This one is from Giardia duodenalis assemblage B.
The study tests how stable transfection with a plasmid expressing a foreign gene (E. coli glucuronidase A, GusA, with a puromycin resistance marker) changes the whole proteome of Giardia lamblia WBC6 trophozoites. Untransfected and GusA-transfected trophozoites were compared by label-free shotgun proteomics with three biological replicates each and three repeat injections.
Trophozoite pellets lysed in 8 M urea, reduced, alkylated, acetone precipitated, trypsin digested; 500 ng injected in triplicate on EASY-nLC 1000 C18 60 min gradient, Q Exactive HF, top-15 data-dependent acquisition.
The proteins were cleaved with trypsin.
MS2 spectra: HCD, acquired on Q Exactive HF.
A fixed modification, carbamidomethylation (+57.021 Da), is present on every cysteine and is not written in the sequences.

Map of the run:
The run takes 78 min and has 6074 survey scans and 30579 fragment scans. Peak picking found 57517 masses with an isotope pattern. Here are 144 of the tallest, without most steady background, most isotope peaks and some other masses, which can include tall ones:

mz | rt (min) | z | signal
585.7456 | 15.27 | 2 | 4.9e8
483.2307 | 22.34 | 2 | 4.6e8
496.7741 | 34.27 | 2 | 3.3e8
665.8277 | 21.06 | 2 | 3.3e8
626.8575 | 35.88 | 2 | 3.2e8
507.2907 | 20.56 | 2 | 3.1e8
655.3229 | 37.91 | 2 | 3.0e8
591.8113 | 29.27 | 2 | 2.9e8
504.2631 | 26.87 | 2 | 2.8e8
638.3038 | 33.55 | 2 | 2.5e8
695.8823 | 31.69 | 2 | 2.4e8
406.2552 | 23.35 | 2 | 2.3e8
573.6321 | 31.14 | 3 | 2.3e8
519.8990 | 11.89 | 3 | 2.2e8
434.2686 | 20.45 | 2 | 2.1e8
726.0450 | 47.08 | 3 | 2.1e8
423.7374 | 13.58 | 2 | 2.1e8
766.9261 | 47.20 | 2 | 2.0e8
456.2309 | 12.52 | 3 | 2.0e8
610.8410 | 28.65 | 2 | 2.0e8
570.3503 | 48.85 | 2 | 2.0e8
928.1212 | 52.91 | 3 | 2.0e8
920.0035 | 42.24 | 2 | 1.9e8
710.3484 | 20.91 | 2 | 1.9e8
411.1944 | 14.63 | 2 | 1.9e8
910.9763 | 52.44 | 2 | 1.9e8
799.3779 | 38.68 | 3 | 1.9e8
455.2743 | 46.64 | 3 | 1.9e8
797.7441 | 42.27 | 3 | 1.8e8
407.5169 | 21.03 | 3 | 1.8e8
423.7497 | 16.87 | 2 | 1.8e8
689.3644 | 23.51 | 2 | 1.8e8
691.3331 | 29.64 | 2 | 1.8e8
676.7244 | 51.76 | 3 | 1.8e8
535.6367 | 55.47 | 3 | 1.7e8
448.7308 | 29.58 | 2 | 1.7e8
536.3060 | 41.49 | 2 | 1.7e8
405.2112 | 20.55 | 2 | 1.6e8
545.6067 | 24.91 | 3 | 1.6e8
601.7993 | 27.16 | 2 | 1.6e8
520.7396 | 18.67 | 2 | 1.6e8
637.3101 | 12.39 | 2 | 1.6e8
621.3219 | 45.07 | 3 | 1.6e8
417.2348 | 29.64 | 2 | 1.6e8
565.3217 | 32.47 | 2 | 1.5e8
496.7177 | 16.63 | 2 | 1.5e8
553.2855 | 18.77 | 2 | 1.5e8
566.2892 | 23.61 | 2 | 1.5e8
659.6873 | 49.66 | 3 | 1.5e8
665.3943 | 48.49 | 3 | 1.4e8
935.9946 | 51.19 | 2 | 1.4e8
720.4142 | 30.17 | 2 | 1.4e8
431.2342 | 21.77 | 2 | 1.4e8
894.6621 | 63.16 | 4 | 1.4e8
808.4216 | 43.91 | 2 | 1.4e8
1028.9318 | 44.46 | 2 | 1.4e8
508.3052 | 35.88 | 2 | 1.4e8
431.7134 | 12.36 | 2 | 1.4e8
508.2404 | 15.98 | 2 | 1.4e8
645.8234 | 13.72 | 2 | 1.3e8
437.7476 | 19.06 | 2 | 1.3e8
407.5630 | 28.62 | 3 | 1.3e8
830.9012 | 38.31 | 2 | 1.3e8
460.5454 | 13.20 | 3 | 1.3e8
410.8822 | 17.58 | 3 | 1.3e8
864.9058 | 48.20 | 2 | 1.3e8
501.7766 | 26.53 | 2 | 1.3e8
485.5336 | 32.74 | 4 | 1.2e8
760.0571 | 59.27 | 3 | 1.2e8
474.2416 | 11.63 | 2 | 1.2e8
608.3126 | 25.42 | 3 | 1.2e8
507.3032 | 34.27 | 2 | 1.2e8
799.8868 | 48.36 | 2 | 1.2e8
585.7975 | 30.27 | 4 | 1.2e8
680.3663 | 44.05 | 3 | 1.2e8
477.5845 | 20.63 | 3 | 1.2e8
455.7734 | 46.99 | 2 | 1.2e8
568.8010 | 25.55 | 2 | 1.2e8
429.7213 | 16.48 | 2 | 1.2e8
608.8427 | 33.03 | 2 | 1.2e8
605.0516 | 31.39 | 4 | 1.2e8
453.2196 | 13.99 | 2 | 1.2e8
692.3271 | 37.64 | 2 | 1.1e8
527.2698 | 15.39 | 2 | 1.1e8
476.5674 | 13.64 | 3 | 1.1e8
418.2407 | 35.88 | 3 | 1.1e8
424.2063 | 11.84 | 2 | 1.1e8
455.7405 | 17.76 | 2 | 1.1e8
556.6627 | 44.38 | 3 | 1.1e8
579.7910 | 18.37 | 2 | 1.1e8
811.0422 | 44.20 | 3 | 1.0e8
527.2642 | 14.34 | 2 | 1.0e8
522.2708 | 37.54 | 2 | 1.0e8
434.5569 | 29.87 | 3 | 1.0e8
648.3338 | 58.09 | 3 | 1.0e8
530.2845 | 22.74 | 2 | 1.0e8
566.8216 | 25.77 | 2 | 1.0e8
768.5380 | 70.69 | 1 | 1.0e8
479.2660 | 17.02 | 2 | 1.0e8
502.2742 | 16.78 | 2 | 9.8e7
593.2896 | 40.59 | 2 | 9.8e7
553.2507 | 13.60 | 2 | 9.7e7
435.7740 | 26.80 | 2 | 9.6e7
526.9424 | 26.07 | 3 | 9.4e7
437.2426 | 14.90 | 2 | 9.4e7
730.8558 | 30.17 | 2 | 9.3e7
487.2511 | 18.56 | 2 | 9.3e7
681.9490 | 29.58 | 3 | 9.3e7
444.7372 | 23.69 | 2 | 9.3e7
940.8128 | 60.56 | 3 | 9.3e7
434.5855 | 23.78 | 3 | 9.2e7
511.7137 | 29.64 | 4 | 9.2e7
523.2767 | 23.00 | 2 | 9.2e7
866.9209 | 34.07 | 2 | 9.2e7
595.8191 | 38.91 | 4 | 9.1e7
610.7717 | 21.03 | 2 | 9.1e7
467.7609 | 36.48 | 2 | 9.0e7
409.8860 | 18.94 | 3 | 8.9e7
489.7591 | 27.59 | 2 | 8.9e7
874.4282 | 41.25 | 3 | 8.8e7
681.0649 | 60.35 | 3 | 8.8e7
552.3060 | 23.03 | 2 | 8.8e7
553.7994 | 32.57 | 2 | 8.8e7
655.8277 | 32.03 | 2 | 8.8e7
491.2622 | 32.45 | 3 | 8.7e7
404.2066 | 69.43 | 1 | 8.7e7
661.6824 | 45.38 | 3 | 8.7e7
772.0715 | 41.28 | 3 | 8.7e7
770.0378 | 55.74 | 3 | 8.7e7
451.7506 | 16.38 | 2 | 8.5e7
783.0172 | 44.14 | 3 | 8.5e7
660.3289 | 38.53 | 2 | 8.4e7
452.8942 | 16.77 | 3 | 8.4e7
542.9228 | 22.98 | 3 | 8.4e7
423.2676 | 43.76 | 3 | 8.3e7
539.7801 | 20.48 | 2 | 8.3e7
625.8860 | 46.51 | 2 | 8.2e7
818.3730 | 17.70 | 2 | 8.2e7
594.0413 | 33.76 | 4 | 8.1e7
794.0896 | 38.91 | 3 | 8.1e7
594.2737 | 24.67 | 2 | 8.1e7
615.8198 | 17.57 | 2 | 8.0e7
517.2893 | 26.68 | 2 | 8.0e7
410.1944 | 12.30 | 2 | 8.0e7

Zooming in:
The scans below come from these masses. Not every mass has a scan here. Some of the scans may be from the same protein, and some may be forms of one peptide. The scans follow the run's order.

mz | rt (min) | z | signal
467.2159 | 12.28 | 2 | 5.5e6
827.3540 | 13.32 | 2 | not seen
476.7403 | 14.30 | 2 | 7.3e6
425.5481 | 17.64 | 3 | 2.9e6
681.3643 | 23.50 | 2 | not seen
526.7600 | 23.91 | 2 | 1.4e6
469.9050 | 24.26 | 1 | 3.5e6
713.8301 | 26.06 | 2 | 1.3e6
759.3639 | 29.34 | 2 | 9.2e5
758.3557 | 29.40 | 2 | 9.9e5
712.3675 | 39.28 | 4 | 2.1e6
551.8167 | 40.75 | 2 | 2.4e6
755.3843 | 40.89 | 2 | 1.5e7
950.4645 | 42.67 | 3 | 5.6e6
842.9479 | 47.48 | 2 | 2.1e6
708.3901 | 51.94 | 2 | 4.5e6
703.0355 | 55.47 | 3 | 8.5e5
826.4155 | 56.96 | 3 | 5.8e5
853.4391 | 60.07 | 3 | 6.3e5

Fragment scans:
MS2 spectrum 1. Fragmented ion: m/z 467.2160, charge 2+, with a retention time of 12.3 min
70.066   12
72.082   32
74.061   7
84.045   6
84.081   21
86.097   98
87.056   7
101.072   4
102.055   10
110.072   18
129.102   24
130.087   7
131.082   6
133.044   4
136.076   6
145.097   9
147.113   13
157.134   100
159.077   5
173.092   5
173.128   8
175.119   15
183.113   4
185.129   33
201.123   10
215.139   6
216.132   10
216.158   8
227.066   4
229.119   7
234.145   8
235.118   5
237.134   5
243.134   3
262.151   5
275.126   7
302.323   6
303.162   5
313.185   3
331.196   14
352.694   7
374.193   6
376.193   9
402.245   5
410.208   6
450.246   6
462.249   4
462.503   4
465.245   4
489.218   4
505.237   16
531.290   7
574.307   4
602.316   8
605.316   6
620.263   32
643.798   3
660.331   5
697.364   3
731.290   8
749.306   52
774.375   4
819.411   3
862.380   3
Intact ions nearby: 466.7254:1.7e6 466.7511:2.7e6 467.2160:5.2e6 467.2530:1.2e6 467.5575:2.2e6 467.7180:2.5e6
Putative peptide: ALEDENSR - confident, 99%
Matched peaks: 157.134 (a2), 86.097 (imm(L/I)), 749.306 (y6), 185.129 (b2), 620.263 (y5), 505.237 (y4), 175.119 (y1), 102.055 (imm(E)), 376.193 (y3), 731.290 (y6-H2O), 87.056 (imm(N)), 84.045 (imm(E-H2O)), 215.139 (int. LE-CO), 262.151 (y2), 243.134 (int. LE)

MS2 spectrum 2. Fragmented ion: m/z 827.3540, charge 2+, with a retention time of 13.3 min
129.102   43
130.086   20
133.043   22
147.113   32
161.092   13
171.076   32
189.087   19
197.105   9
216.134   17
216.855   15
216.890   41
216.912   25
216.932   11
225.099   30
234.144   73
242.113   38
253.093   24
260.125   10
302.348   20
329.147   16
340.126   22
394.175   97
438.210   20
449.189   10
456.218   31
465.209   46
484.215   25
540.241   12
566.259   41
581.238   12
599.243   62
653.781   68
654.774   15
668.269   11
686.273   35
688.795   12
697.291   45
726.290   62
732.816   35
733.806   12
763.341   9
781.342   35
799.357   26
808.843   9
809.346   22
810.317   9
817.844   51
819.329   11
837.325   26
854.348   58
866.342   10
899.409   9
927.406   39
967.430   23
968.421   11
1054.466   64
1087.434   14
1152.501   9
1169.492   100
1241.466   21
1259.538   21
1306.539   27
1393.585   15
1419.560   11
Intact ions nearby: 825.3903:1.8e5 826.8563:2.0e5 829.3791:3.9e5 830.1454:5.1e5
Putative peptide: STASHDSIQCTACSK at M+1 - probable, 90%
Matched peaks: 1169.492 (y10), 394.175 (y3), 234.144 (y2), 653.781 (y11 2+), 1054.466 (y9), 599.243 (b6), 726.290 (y6), 854.348 (y7), 817.844 (prec-H2O 2+), 465.209 (y4), 697.291 (y12 2+), 129.102 (y1-H2O), 566.259 (y5), 927.406 (b9), 242.113 (b3-H2O), 732.816 (y13 2+), 686.273 (b7), 781.342 (b8-H2O), 171.076 (b2-H2O), 147.113 (y1), 456.218 (a5), 225.099 (int. SH), 1306.539 (y11), 837.325 (y7-NH3), 799.357 (b8), 484.215 (b5), 253.093 (int. HD), 967.430 (y8), 340.126 (int. SHD), 133.043 (imm(C(cam))), 1259.538 (b12), 130.086 (y1-NH3), 189.087 (b2), 216.134 (y2-H2O), 329.147 (b4-H2O), 1393.585 (y12), 1087.434 (b10), 161.092 (a2), 581.238 (b6-H2O), 668.269 (b7-H2O), 1419.560 (b13), 260.125 (b3), 197.105 (int. SH-CO)

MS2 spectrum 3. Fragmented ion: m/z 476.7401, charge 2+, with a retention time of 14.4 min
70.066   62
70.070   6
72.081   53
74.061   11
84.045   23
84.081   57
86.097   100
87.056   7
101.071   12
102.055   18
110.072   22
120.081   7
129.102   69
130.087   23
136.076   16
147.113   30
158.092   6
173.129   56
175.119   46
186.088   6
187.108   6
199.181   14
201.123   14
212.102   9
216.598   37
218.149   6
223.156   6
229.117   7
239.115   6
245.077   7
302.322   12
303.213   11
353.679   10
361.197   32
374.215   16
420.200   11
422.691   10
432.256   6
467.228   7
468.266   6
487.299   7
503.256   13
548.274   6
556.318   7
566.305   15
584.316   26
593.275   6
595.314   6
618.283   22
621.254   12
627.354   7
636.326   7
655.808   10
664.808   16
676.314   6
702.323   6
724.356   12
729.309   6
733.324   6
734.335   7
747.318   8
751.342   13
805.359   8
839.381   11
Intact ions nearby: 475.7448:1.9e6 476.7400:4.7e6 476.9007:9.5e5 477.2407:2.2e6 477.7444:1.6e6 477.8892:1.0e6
Putative peptide: LDYEERK - probable, 95%
Source protein: Ribosome biogenesis protein NSA2 homolog (QR46_1515, A0A132NWL8)
Matched peaks: 86.097 (imm(L/I)), 129.102 (y1-H2O), 84.081 (imm(K-NH3)), 147.113 (y1), 130.087 (y1-NH3), 84.045 (imm(E-H2O)), 102.055 (imm(E)), 136.076 (imm(Y)), 201.123 (a2), 724.356 (y5), 303.213 (y2), 839.381 (y6), 420.200 (y6 2+), 353.679 (y5-H2O 2+), 229.117 (b2), 432.256 (y3)
Probably mixed in: VSRPGSPEDEAQR, 3+, precursor 476.57. Ions: 175.119 (y1), 187.108 (b2), 374.215 (y3), 503.256 (y4), 584.316 (b6), 618.283 (y5)

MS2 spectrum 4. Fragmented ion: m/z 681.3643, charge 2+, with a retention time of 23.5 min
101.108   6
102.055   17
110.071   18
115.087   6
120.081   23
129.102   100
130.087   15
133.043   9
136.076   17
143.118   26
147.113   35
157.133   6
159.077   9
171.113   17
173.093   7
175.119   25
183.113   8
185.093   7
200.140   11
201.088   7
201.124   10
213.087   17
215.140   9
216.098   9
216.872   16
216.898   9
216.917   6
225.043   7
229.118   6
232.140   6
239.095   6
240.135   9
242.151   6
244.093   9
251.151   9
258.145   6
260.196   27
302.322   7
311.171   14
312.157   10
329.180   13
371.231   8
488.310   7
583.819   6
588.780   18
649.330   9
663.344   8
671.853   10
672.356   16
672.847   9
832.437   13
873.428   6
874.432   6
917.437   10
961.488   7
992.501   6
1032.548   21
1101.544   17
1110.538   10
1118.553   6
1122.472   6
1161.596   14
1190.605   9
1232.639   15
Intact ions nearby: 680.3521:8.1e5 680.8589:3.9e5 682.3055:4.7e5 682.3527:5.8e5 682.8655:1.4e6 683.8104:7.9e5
Putative peptide: KAESINTEVELK at M+1 - probable, 90%
Matched peaks: 129.102 (y1-H2O), 147.113 (y1), 260.196 (y2), 1032.548 (y9), 102.055 (imm(E)), 1101.544 (b10), 672.356 (prec-NH3 2+), 1232.639 (y11), 130.087 (y1-NH3), 1161.596 (y10), 311.171 (b3-H2O), 329.180 (b3), 832.437 (y7), 200.140 (b2), 312.157 (b3-NH3), 671.853 (prec-H2O 2+), 183.113 (b2-NH3), 371.231 (y3-H2O), 488.310 (y4), 874.432 (b8 isotope), 873.428 (b8), 101.108 (a1)

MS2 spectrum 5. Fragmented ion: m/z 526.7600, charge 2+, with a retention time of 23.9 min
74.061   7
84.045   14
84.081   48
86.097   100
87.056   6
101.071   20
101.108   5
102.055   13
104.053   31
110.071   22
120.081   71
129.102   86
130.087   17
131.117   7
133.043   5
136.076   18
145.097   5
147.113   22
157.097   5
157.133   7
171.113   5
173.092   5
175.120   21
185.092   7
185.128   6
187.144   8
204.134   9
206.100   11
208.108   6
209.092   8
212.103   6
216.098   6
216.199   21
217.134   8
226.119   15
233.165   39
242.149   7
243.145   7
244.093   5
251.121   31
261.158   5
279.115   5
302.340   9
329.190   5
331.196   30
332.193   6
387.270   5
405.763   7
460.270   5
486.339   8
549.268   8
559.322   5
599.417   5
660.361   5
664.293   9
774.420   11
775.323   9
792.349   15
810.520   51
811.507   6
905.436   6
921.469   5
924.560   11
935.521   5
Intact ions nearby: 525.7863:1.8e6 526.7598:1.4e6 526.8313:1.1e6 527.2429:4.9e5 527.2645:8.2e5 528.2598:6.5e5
Putative peptide: FLQDSMPSK - probable, 90%
Matched peaks: 86.097 (imm(L/I)), 129.102 (y1-H2O), 120.081 (imm(F)), 84.081 (imm(K-NH3)), 233.165 (a2), 104.053 (imm(M)), 331.196 (y3), 147.113 (y1), 101.071 (imm(Q)), 130.087 (y1-NH3), 792.349 (y7), 84.045 (imm(Q-NH3)), 775.323 (y7-NH3), 664.293 (y6), 549.268 (y5), 243.145 (b2-H2O), 905.436 (y8), 261.158 (b2), 101.108 (imm(K))
Probably mixed in: KNPNIVVLR, 2+, precursor 526.83. Ions: 175.120 (y1), 387.270 (y3), 486.339 (y4), 599.417 (y5), 810.520 (y7), 924.560 (y8)

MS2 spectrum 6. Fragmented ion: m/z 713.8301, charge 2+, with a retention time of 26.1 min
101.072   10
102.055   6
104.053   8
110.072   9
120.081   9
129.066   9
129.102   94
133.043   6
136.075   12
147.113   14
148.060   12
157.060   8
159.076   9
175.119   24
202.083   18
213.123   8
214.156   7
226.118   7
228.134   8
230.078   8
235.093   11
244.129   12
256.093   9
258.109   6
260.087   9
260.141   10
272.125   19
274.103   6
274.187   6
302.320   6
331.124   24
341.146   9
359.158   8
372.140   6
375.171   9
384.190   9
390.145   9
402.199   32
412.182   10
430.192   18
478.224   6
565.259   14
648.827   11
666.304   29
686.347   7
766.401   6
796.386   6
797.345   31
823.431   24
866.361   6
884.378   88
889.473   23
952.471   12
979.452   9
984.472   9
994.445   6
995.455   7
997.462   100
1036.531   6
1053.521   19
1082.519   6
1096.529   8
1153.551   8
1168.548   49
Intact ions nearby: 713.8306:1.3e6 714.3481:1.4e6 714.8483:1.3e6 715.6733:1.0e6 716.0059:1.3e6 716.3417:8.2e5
Putative peptide: ASDGVLSMTSSSER - confident, 99%
Matched peaks: 997.462 (y9), 884.378 (y8), 402.199 (a5), 797.345 (y7), 666.304 (y6), 331.124 (b4), 175.119 (y1), 272.125 (int. DGV), 430.192 (b5), 565.259 (y5), 412.182 (b5-H2O), 256.093 (b3-H2O), 260.087 (int. SDG), 979.452 (y9-H2O), 159.076 (b2), 359.158 (int. SDGV), 1153.551 (y11), 1096.529 (y10), 104.053 (imm(M)), 478.224 (y4), 866.361 (y8-H2O), 102.055 (imm(E)), 274.103 (b3)
Probably mixed in: MKDTEGTEFLTR, 2+, precursor 714.34. Ions: 260.141 (b2), 375.171 (b3), 823.431 (y7), 952.471 (y8), 1053.521 (y9), 1168.548 (y10)

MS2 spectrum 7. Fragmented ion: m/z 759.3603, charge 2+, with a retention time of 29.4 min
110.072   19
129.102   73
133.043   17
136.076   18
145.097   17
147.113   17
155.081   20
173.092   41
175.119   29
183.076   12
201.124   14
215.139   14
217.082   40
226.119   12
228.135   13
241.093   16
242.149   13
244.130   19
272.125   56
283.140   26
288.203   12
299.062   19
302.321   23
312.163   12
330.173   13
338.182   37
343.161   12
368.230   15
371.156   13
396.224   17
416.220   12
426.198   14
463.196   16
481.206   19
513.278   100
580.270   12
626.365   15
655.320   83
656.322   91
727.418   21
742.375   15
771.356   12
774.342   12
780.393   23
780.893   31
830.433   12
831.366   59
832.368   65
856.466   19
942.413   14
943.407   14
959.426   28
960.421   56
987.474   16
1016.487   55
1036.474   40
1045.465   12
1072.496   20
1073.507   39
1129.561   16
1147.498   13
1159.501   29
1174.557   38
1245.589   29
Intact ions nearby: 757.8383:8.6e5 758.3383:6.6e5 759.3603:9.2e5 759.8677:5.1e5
Putative peptide: DGVATLQGGSYEYR at M+2 - likely, 80%; alternatively DGVATLQ(deam)GGSYEYR at M+1 - unlikely, 20%
Source protein: phenylalanine--tRNA ligase (QR46_4552, A0A132NN94)
Matched peaks, taking the likeliest candidate: 832.368 (y7 isotope), 831.366 (y7), 272.125 (b3), 960.421 (y8 isotope), 1073.507 (y9 isotope), 338.182 (y2), 175.119 (y1), 959.426 (y8), 1072.496 (y9), 244.130 (a3), 136.076 (imm(Y)), 742.375 (b8), 426.198 (b5-H2O), 343.161 (b4), 774.342 (y6)

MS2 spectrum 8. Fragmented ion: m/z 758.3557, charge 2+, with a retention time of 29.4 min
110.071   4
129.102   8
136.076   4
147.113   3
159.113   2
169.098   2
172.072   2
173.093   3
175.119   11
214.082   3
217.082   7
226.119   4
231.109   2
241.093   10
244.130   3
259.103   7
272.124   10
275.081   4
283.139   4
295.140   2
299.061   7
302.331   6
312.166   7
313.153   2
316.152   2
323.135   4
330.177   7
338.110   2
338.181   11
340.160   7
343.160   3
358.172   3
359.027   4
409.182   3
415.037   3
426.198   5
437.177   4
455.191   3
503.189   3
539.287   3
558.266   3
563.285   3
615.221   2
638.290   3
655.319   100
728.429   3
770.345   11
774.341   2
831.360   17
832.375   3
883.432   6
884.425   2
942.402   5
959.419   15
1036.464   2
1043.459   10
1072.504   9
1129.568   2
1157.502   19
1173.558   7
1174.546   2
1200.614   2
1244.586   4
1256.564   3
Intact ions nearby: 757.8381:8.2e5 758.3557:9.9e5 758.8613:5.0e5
Putative peptide: DGVATLQGGSYEYR - confident, 99%
Source protein: phenylalanine--tRNA ligase (QR46_4552, A0A132NN94)
Matched peaks: 831.360 (y7), 959.419 (y8), 175.119 (y1), 338.181 (y2), 272.124 (b3), 1072.504 (y9), 1173.558 (y10), 942.402 (y8-NH3), 426.198 (b5-H2O), 1244.586 (y11), 136.076 (imm(Y)), 244.130 (a3), 539.287 (b6-H2O), 343.160 (b4), 774.341 (y6)
Probably mixed in: GGGSVNCLDPGYYR, 2+, precursor 757.84. Ions: 172.072 (b3), 259.103 (b4), 358.172 (b5), 558.266 (y4), 655.319 (y5), 770.345 (y6), 883.432 (y7), 1043.459 (y8), 1157.502 (y9), 1256.564 (y10)

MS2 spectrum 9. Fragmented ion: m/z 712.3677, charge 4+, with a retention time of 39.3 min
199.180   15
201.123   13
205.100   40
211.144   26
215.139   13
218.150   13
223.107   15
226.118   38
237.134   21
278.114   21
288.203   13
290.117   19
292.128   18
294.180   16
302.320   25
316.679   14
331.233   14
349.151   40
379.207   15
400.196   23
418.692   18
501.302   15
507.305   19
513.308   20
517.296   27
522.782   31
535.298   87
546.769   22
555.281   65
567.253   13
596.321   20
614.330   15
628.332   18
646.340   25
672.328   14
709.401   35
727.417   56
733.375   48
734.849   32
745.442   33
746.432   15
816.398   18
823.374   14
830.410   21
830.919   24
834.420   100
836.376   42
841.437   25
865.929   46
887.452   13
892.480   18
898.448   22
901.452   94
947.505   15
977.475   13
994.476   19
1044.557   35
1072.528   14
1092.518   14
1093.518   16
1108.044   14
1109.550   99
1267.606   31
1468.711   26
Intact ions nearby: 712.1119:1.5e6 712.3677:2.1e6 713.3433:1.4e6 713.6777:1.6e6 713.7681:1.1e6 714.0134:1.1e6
Putative peptide: GLAHGVPIFSGQAASHEAAPITSEADLAK at M+1 - confident, 99%
Matched peaks: 834.420 (y8), 901.452 (b19 2+), 535.298 (b6), 727.417 (b8-H2O), 733.375 (y7), 865.929 (b18 2+), 1044.557 (y10), 745.442 (b8), 522.782 (y10 2+), 517.296 (y5), 211.144 (int. PI), 646.340 (y6), 830.919 (b17 2+ isotope), 830.410 (b17 2+), 507.305 (a6), 816.398 (y8-H2O), 292.128 (int. FSG), 628.332 (y6-H2O), 379.207 (b4), 947.505 (y9), 316.679 (b7 2+), 331.233 (y3), 977.475 (y20 2+), 215.139 (int. IT), 218.150 (y2), 201.123 (y2-NH3)

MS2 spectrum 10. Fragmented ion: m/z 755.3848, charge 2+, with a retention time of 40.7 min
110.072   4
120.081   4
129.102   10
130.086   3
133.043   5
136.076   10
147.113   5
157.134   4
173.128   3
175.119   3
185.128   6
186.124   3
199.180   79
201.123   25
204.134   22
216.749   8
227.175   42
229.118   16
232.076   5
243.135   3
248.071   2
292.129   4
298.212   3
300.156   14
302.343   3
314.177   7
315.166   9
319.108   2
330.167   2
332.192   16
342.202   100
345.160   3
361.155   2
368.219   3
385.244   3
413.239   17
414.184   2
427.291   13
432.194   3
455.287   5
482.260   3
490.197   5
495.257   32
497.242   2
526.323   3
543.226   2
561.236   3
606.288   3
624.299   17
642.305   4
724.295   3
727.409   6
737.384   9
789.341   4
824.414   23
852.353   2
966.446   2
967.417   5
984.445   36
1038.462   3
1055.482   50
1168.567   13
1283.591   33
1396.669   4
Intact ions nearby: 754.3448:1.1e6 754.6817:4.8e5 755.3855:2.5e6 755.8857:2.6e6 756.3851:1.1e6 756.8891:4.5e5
Putative peptide: ILDIACSLEYQGK - confident, 99%
Matched peaks: 342.202 (b3), 199.180 (a2), 1055.482 (y9), 227.175 (b2), 984.445 (y8), 1283.591 (y11), 495.257 (y4), 201.123 (int. SL), 824.414 (y7), 204.134 (y2), 624.299 (y5), 413.239 (int. LDIA), 332.192 (y3), 229.118 (int. LD), 300.156 (int. DIA), 1168.567 (y10), 427.291 (a4), 129.102 (y1-H2O), 136.076 (imm(Y)), 737.384 (y6), 315.166 (y3-NH3), 185.128 (int. IA), 147.113 (y1), 133.043 (imm(C(cam))), 967.417 (y8-NH3), 232.076 (int. AC), 455.287 (b4), 490.197 (int. CSLE), 642.305 (y11 2+), 292.129 (int. YQ), 1396.669 (y12), 157.134 (int. IA-CO), 130.086 (y1-NH3), 186.124 (y2-H2O), 345.160 (int. IAC), 243.135 (int. LE), 1038.462 (y9-NH3), 432.194 (int. IACS), 606.288 (y5-H2O), 526.323 (b5), 173.128 (int. SL-CO), 248.071 (int. CS), 361.155 (int. CSL), 319.108 (int. ACS), 330.167 (int. SLE)

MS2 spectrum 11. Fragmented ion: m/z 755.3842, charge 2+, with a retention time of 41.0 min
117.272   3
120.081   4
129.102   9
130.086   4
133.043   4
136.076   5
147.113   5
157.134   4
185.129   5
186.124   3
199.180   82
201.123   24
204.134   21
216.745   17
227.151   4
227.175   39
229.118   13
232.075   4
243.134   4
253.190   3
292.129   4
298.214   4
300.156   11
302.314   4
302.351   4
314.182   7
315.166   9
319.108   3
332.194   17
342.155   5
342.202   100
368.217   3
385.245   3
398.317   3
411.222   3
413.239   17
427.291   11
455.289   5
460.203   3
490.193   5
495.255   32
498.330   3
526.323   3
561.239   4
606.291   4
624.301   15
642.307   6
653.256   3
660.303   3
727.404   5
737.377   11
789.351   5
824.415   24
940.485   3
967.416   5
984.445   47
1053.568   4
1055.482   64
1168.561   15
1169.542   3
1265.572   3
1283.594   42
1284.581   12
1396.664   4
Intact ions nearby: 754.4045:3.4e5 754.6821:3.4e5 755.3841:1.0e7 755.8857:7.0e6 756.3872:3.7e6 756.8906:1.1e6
Same precursor as scan 10 and at about the same time. The peaks in common include scan 10's y4, y5, y6, y7, y8, y9, y10 and y11.
Putative peptide: ILDIACSLEYQGK - confident, 99%
Matched peaks: 342.202 (b3), 199.180 (a2), 1055.482 (y9), 984.445 (y8), 1283.594 (y11), 227.175 (b2), 495.255 (y4), 824.415 (y7), 201.123 (int. SL), 204.134 (y2), 413.239 (int. LDIA), 332.194 (y3), 624.301 (y5), 1168.561 (y10), 229.118 (int. LD), 427.291 (a4), 737.377 (y6), 300.156 (int. DIA), 129.102 (y1-H2O), 315.166 (y3-NH3), 314.182 (y3-H2O), 490.193 (int. CSLE), 455.289 (b4), 967.416 (y8-NH3), 185.129 (int. IA), 147.113 (y1), 136.076 (imm(Y)), 292.129 (int. YQ), 232.075 (int. AC), 133.043 (imm(C(cam))), 157.134 (int. IA-CO), 606.291 (y5-H2O), 130.086 (y1-NH3), 243.134 (int. LE), 526.323 (b5), 186.124 (y2-H2O), 498.330 (a5), 1265.572 (y11-H2O), 319.108 (int. ACS)

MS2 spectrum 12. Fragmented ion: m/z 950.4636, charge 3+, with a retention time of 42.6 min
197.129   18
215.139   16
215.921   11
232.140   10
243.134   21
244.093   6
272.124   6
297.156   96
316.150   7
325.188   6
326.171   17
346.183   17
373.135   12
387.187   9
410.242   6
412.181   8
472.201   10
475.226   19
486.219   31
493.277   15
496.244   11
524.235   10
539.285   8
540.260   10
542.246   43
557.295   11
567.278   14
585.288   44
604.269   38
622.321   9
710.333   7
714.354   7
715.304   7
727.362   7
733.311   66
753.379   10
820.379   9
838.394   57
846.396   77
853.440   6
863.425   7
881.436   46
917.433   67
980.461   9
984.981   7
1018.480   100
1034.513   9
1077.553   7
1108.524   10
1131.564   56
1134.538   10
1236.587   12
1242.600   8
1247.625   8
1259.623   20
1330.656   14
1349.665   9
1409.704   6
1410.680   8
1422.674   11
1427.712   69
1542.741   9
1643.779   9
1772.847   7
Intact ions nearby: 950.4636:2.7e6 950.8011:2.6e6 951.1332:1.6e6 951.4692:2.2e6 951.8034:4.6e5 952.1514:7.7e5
Putative peptide: ELVDGAPAQPVETDPAQLTALEEENGR - confident, 99%
Matched peaks: 1018.480 (y9), 297.156 (int. PAQ), 846.396 (y7), 1427.712 (y13), 917.433 (y8), 733.311 (y6), 1131.564 (y10), 881.436 (b9), 585.288 (b6), 542.246 (int. PVETD), 604.269 (y5), 243.134 (b2), 1259.623 (y11), 475.226 (y4), 197.129 (int. PV), 346.183 (y3), 326.171 (int. PVE), 215.139 (a2), 493.277 (int. PAQPV), 567.278 (b6-H2O), 1330.656 (y12), 373.135 (int. EEN), 496.244 (b5-H2O), 557.295 (a6), 1422.674 (b14), 753.379 (b8), 232.140 (y2), 622.321 (int. PAQPVE), 1643.779 (y15), 1542.741 (y14), 1410.680 (y13-NH3), 1242.600 (y11-NH3), 412.181 (int. DPAQ), 863.425 (b9-H2O), 715.304 (y6-H2O), 1077.553 (b11), 714.354 (y13 2+), 984.981 (y18 2+), 325.188 (int. QPV), 1409.704 (y13-H2O), 244.093 (int. EN), 272.124 (int. VDG), 410.242 (int. PAQL), 853.440 (a9)
Probably mixed in: DSLAYLQQQQAFMEAR, 2+, precursor 949.96. Ions: 316.150 (b3), 387.187 (b4), 980.461 (y8), 1108.524 (y9), 1236.587 (y10), 1349.665 (y11)

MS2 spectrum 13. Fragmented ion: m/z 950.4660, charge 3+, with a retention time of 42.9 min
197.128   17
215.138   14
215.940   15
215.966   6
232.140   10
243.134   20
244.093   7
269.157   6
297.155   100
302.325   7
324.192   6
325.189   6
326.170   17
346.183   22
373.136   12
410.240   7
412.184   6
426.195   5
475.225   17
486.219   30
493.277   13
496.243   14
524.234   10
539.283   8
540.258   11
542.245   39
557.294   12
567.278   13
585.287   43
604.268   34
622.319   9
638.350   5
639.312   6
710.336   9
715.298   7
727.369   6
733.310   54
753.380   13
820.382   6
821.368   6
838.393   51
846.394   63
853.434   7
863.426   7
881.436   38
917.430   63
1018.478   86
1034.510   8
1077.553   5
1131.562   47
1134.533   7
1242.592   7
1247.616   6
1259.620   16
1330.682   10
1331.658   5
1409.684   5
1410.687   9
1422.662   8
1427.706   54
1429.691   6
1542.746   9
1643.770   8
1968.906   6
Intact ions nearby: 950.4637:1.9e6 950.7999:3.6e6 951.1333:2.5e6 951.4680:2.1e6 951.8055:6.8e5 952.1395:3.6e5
The same precursor as scan 12 and at about the same time. The peaks in common include scan 12's y6, y7, y8, y9, y10, y11, y13 and y14.
Putative peptide: ELVDGAPAQPVETDPAQLTALEEENGR - confident, 99%
Matched peaks: 297.155 (int. PAQ), 1018.478 (y9), 846.394 (y7), 917.430 (y8), 1427.706 (y13), 733.310 (y6), 1131.562 (y10), 585.287 (b6), 542.245 (int. PVETD), 881.436 (b9), 604.268 (y5), 346.183 (y3), 243.134 (b2), 197.128 (int. PV), 326.170 (int. PVE), 475.225 (y4), 1259.620 (y11), 496.243 (b5-H2O), 215.138 (a2), 567.278 (b6-H2O), 753.380 (b8), 493.277 (int. PAQPV), 373.136 (int. EEN), 557.294 (a6), 232.140 (y2), 1410.687 (y13-NH3), 1542.746 (y14), 622.319 (int. PAQPVE), 1422.662 (b14), 1242.592 (y11-NH3), 853.434 (a9), 410.240 (int. PAQL), 244.093 (int. EN), 863.426 (b9-H2O), 715.298 (y6-H2O), 324.192 (b3-H2O), 412.184 (int. DPAQ), 325.189 (int. QPV), 1077.553 (b11)

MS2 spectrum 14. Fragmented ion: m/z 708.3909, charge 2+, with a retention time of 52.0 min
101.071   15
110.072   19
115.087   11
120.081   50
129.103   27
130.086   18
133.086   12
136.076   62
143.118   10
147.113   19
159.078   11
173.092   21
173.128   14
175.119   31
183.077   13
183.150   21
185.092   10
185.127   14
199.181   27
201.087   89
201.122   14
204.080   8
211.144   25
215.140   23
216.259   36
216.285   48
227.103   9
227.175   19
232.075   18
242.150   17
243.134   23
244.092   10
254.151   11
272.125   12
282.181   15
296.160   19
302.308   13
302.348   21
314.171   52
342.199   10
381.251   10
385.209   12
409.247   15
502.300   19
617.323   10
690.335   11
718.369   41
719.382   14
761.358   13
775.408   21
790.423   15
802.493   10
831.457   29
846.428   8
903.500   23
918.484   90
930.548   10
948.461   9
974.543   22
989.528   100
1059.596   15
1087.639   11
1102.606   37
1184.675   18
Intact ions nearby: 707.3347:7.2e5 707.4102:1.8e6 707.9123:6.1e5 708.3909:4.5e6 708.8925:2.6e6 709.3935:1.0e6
Putative peptide: EALLASLTDDIVR - confident, 99%
Matched peaks: 989.528 (y9), 918.484 (y8), 201.087 (b2), 314.171 (b3), 718.369 (y6), 1102.606 (y10), 175.119 (y1), 831.457 (y7), 173.092 (a2), 502.300 (y4), 296.160 (b3-H2O), 409.247 (b4-H2O), 183.077 (b2-H2O), 617.323 (y5)

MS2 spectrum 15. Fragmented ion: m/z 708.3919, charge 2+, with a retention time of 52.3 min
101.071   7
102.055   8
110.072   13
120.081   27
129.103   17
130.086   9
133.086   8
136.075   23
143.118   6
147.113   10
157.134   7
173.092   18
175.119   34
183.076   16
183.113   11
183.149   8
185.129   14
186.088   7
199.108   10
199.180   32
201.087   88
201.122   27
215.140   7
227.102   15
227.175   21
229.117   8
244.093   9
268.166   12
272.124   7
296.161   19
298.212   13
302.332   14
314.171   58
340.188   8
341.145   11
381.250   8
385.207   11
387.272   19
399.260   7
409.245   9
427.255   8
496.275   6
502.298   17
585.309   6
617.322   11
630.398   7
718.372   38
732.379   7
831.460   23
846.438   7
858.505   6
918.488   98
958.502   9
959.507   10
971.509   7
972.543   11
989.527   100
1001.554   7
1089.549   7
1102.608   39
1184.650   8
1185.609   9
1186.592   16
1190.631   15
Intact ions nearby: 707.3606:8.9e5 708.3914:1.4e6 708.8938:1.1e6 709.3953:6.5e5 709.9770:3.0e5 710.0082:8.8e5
The same precursor as scan 14 and at about the same time. The peaks in common include scan 14's y1, y4, y5, y6, y7, y8, y9 and y10.
Putative peptide: EALLASLTDDIVR - confident, 99%
Matched peaks: 989.527 (y9), 918.488 (y8), 201.087 (b2), 314.171 (b3), 1102.608 (y10), 718.372 (y6), 175.119 (y1), 199.180 (int. LL-CO), 201.122 (int. SL), 831.460 (y7), 227.175 (int. LL), 296.161 (b3-H2O), 387.272 (y3), 173.092 (a2), 502.298 (y4), 183.076 (b2-H2O), 185.129 (int. AL), 298.212 (int. ALL), 183.113 (int. SL-H2O), 617.322 (y5), 409.245 (b4-H2O), 229.117 (int. DI), 102.055 (a1), 427.255 (b4), 971.509 (y9-H2O), 157.134 (int. AL-CO), 215.140 (int. LT), 399.260 (a4)

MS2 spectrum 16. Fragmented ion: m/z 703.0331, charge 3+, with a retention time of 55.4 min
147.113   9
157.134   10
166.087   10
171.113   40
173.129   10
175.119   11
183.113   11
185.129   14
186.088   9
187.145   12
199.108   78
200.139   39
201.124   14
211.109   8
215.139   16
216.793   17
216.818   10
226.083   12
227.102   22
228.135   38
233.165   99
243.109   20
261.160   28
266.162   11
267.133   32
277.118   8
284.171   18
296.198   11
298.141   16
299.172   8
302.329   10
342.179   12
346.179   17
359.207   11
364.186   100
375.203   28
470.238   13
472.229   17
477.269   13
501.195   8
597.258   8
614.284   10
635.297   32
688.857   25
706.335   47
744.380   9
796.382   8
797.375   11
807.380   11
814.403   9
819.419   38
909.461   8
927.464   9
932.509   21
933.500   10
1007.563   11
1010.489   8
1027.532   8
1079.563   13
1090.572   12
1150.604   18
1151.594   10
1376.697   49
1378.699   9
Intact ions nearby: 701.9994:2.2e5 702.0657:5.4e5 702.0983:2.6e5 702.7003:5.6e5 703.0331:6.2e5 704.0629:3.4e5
Putative peptide: FINLNQPEAFLIAYGMHK at M+1 - confident, 98%
Matched peaks: 233.165 (a2), 1376.697 (y12), 706.335 (y6), 819.419 (y7), 635.297 (y5), 261.160 (b2), 375.203 (b3), 688.857 (y12 2+), 932.509 (y8), 1150.604 (y10), 284.171 (y2), 472.229 (y4), 298.141 (int. PEA), 470.238 (int. NLNQ), 1079.563 (y9), 342.179 (int. NLN), 266.162 (y2-H2O), 744.380 (y13-NH3 2+), 147.113 (y1), 1010.489 (b9-NH3), 1027.532 (b9)

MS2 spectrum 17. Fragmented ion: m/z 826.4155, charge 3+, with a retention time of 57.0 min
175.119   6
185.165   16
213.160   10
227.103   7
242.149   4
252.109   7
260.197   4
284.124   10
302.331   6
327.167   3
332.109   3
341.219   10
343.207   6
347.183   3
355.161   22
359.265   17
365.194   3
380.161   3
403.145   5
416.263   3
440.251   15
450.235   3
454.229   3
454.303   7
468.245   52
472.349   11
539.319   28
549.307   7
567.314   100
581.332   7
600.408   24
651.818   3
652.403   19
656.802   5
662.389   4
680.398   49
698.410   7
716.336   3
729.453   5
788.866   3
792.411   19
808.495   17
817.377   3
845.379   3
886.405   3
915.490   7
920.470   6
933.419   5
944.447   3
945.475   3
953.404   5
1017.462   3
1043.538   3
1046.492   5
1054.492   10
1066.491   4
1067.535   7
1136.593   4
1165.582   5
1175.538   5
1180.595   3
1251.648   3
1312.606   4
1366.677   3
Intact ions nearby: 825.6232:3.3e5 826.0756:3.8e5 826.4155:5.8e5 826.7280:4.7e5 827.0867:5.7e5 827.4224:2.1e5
Putative peptide: LVESSFWNFDALFQPQSHPAR at M+1 - likely, 75%
Source protein: phenylalanine--tRNA ligase (QR46_4552, A0A132NN94), if the peptide is right
Matched peaks: 792.411 (y7), 185.165 (a2), 213.160 (b2), 1067.535 (y9), 175.119 (y1), 920.470 (y8), 343.207 (y3), 1366.677 (y12), 1251.648 (y11)

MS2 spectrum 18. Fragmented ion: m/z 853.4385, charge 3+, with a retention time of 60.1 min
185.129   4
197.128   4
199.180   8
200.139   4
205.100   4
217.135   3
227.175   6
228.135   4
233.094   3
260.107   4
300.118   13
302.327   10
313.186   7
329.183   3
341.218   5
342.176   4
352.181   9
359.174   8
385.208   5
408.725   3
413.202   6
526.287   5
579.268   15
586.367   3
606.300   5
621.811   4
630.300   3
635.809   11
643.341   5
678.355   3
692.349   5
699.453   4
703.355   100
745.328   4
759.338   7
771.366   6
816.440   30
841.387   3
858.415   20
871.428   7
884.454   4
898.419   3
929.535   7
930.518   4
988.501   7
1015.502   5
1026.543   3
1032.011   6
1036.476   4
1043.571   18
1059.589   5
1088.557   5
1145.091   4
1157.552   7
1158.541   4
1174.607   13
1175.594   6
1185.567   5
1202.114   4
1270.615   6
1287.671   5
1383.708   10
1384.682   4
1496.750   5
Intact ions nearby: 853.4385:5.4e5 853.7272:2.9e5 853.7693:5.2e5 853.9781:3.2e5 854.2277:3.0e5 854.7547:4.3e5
Putative peptide: VCNKQDLPSDILMNLLPSGVMGR at M+1 - confident, 99%
Matched peaks: 703.355 (y7), 816.440 (y8), 858.415 (b7), 1043.571 (y10), 579.268 (b10 2+), 1174.607 (y11), 300.118 (int. PSD), 635.809 (b11 2+), 1383.708 (b12), 352.181 (y7 2+), 199.180 (int. IL-CO), 359.174 (int. LMN), 929.535 (y9), 871.428 (b15 2+), 1270.615 (b11), 413.202 (int. DLPS), 227.175 (int. IL), 341.218 (int. NLL), 692.349 (b12 2+), 606.300 (y6), 526.287 (int. PSDIL), 1287.671 (y12), 228.135 (int. NL), 745.328 (b6), 200.139 (int. NL-CO), 260.107 (b2), 630.300 (b5), 408.725 (y8 2+), 1026.543 (y10-NH3), 841.387 (b7-NH3)

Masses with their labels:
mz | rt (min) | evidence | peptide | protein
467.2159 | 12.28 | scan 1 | ALEDENSR | -
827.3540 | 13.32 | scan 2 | STASHDSIQCTACSK at M+1 | -
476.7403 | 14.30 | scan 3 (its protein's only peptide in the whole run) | LDYEERK | Ribosome biogenesis protein NSA2 homolog (A0A132NWL8) (rests on one peptide)
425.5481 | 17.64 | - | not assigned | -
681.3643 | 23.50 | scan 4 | KAESINTEVELK at M+1 | -
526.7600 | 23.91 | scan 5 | FLQDSMPSK | -
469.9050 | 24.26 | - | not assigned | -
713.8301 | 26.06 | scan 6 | ASDGVLSMTSSSER | -
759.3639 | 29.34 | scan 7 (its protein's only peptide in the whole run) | DGVATLQGGSYEYR at M+2 (uncertain) | phenylalanine--tRNA ligase (A0A132NN94) (rests on one peptide)
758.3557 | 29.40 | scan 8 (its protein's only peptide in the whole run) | DGVATLQGGSYEYR | phenylalanine--tRNA ligase (A0A132NN94) (rests on one peptide)
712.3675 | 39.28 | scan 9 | GLAHGVPIFSGQAASHEAAPITSEADLAK at M+1 | -
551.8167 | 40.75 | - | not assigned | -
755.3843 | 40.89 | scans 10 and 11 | ILDIACSLEYQGK | -
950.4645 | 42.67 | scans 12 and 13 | ELVDGAPAQPVETDPAQLTALEEENGR | -
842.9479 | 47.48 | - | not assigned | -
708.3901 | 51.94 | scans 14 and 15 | EALLASLTDDIVR | -
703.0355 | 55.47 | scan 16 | FINLNQPEAFLIAYGMHK at M+1 | -
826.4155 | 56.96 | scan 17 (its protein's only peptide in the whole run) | LVESSFWNFDALFQPQSHPAR at M+1 (uncertain) | phenylalanine--tRNA ligase (A0A132NN94), if the peptide is right (rests on one peptide)
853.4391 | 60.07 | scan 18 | VCNKQDLPSDILMNLLPSGVMGR at M+1 | -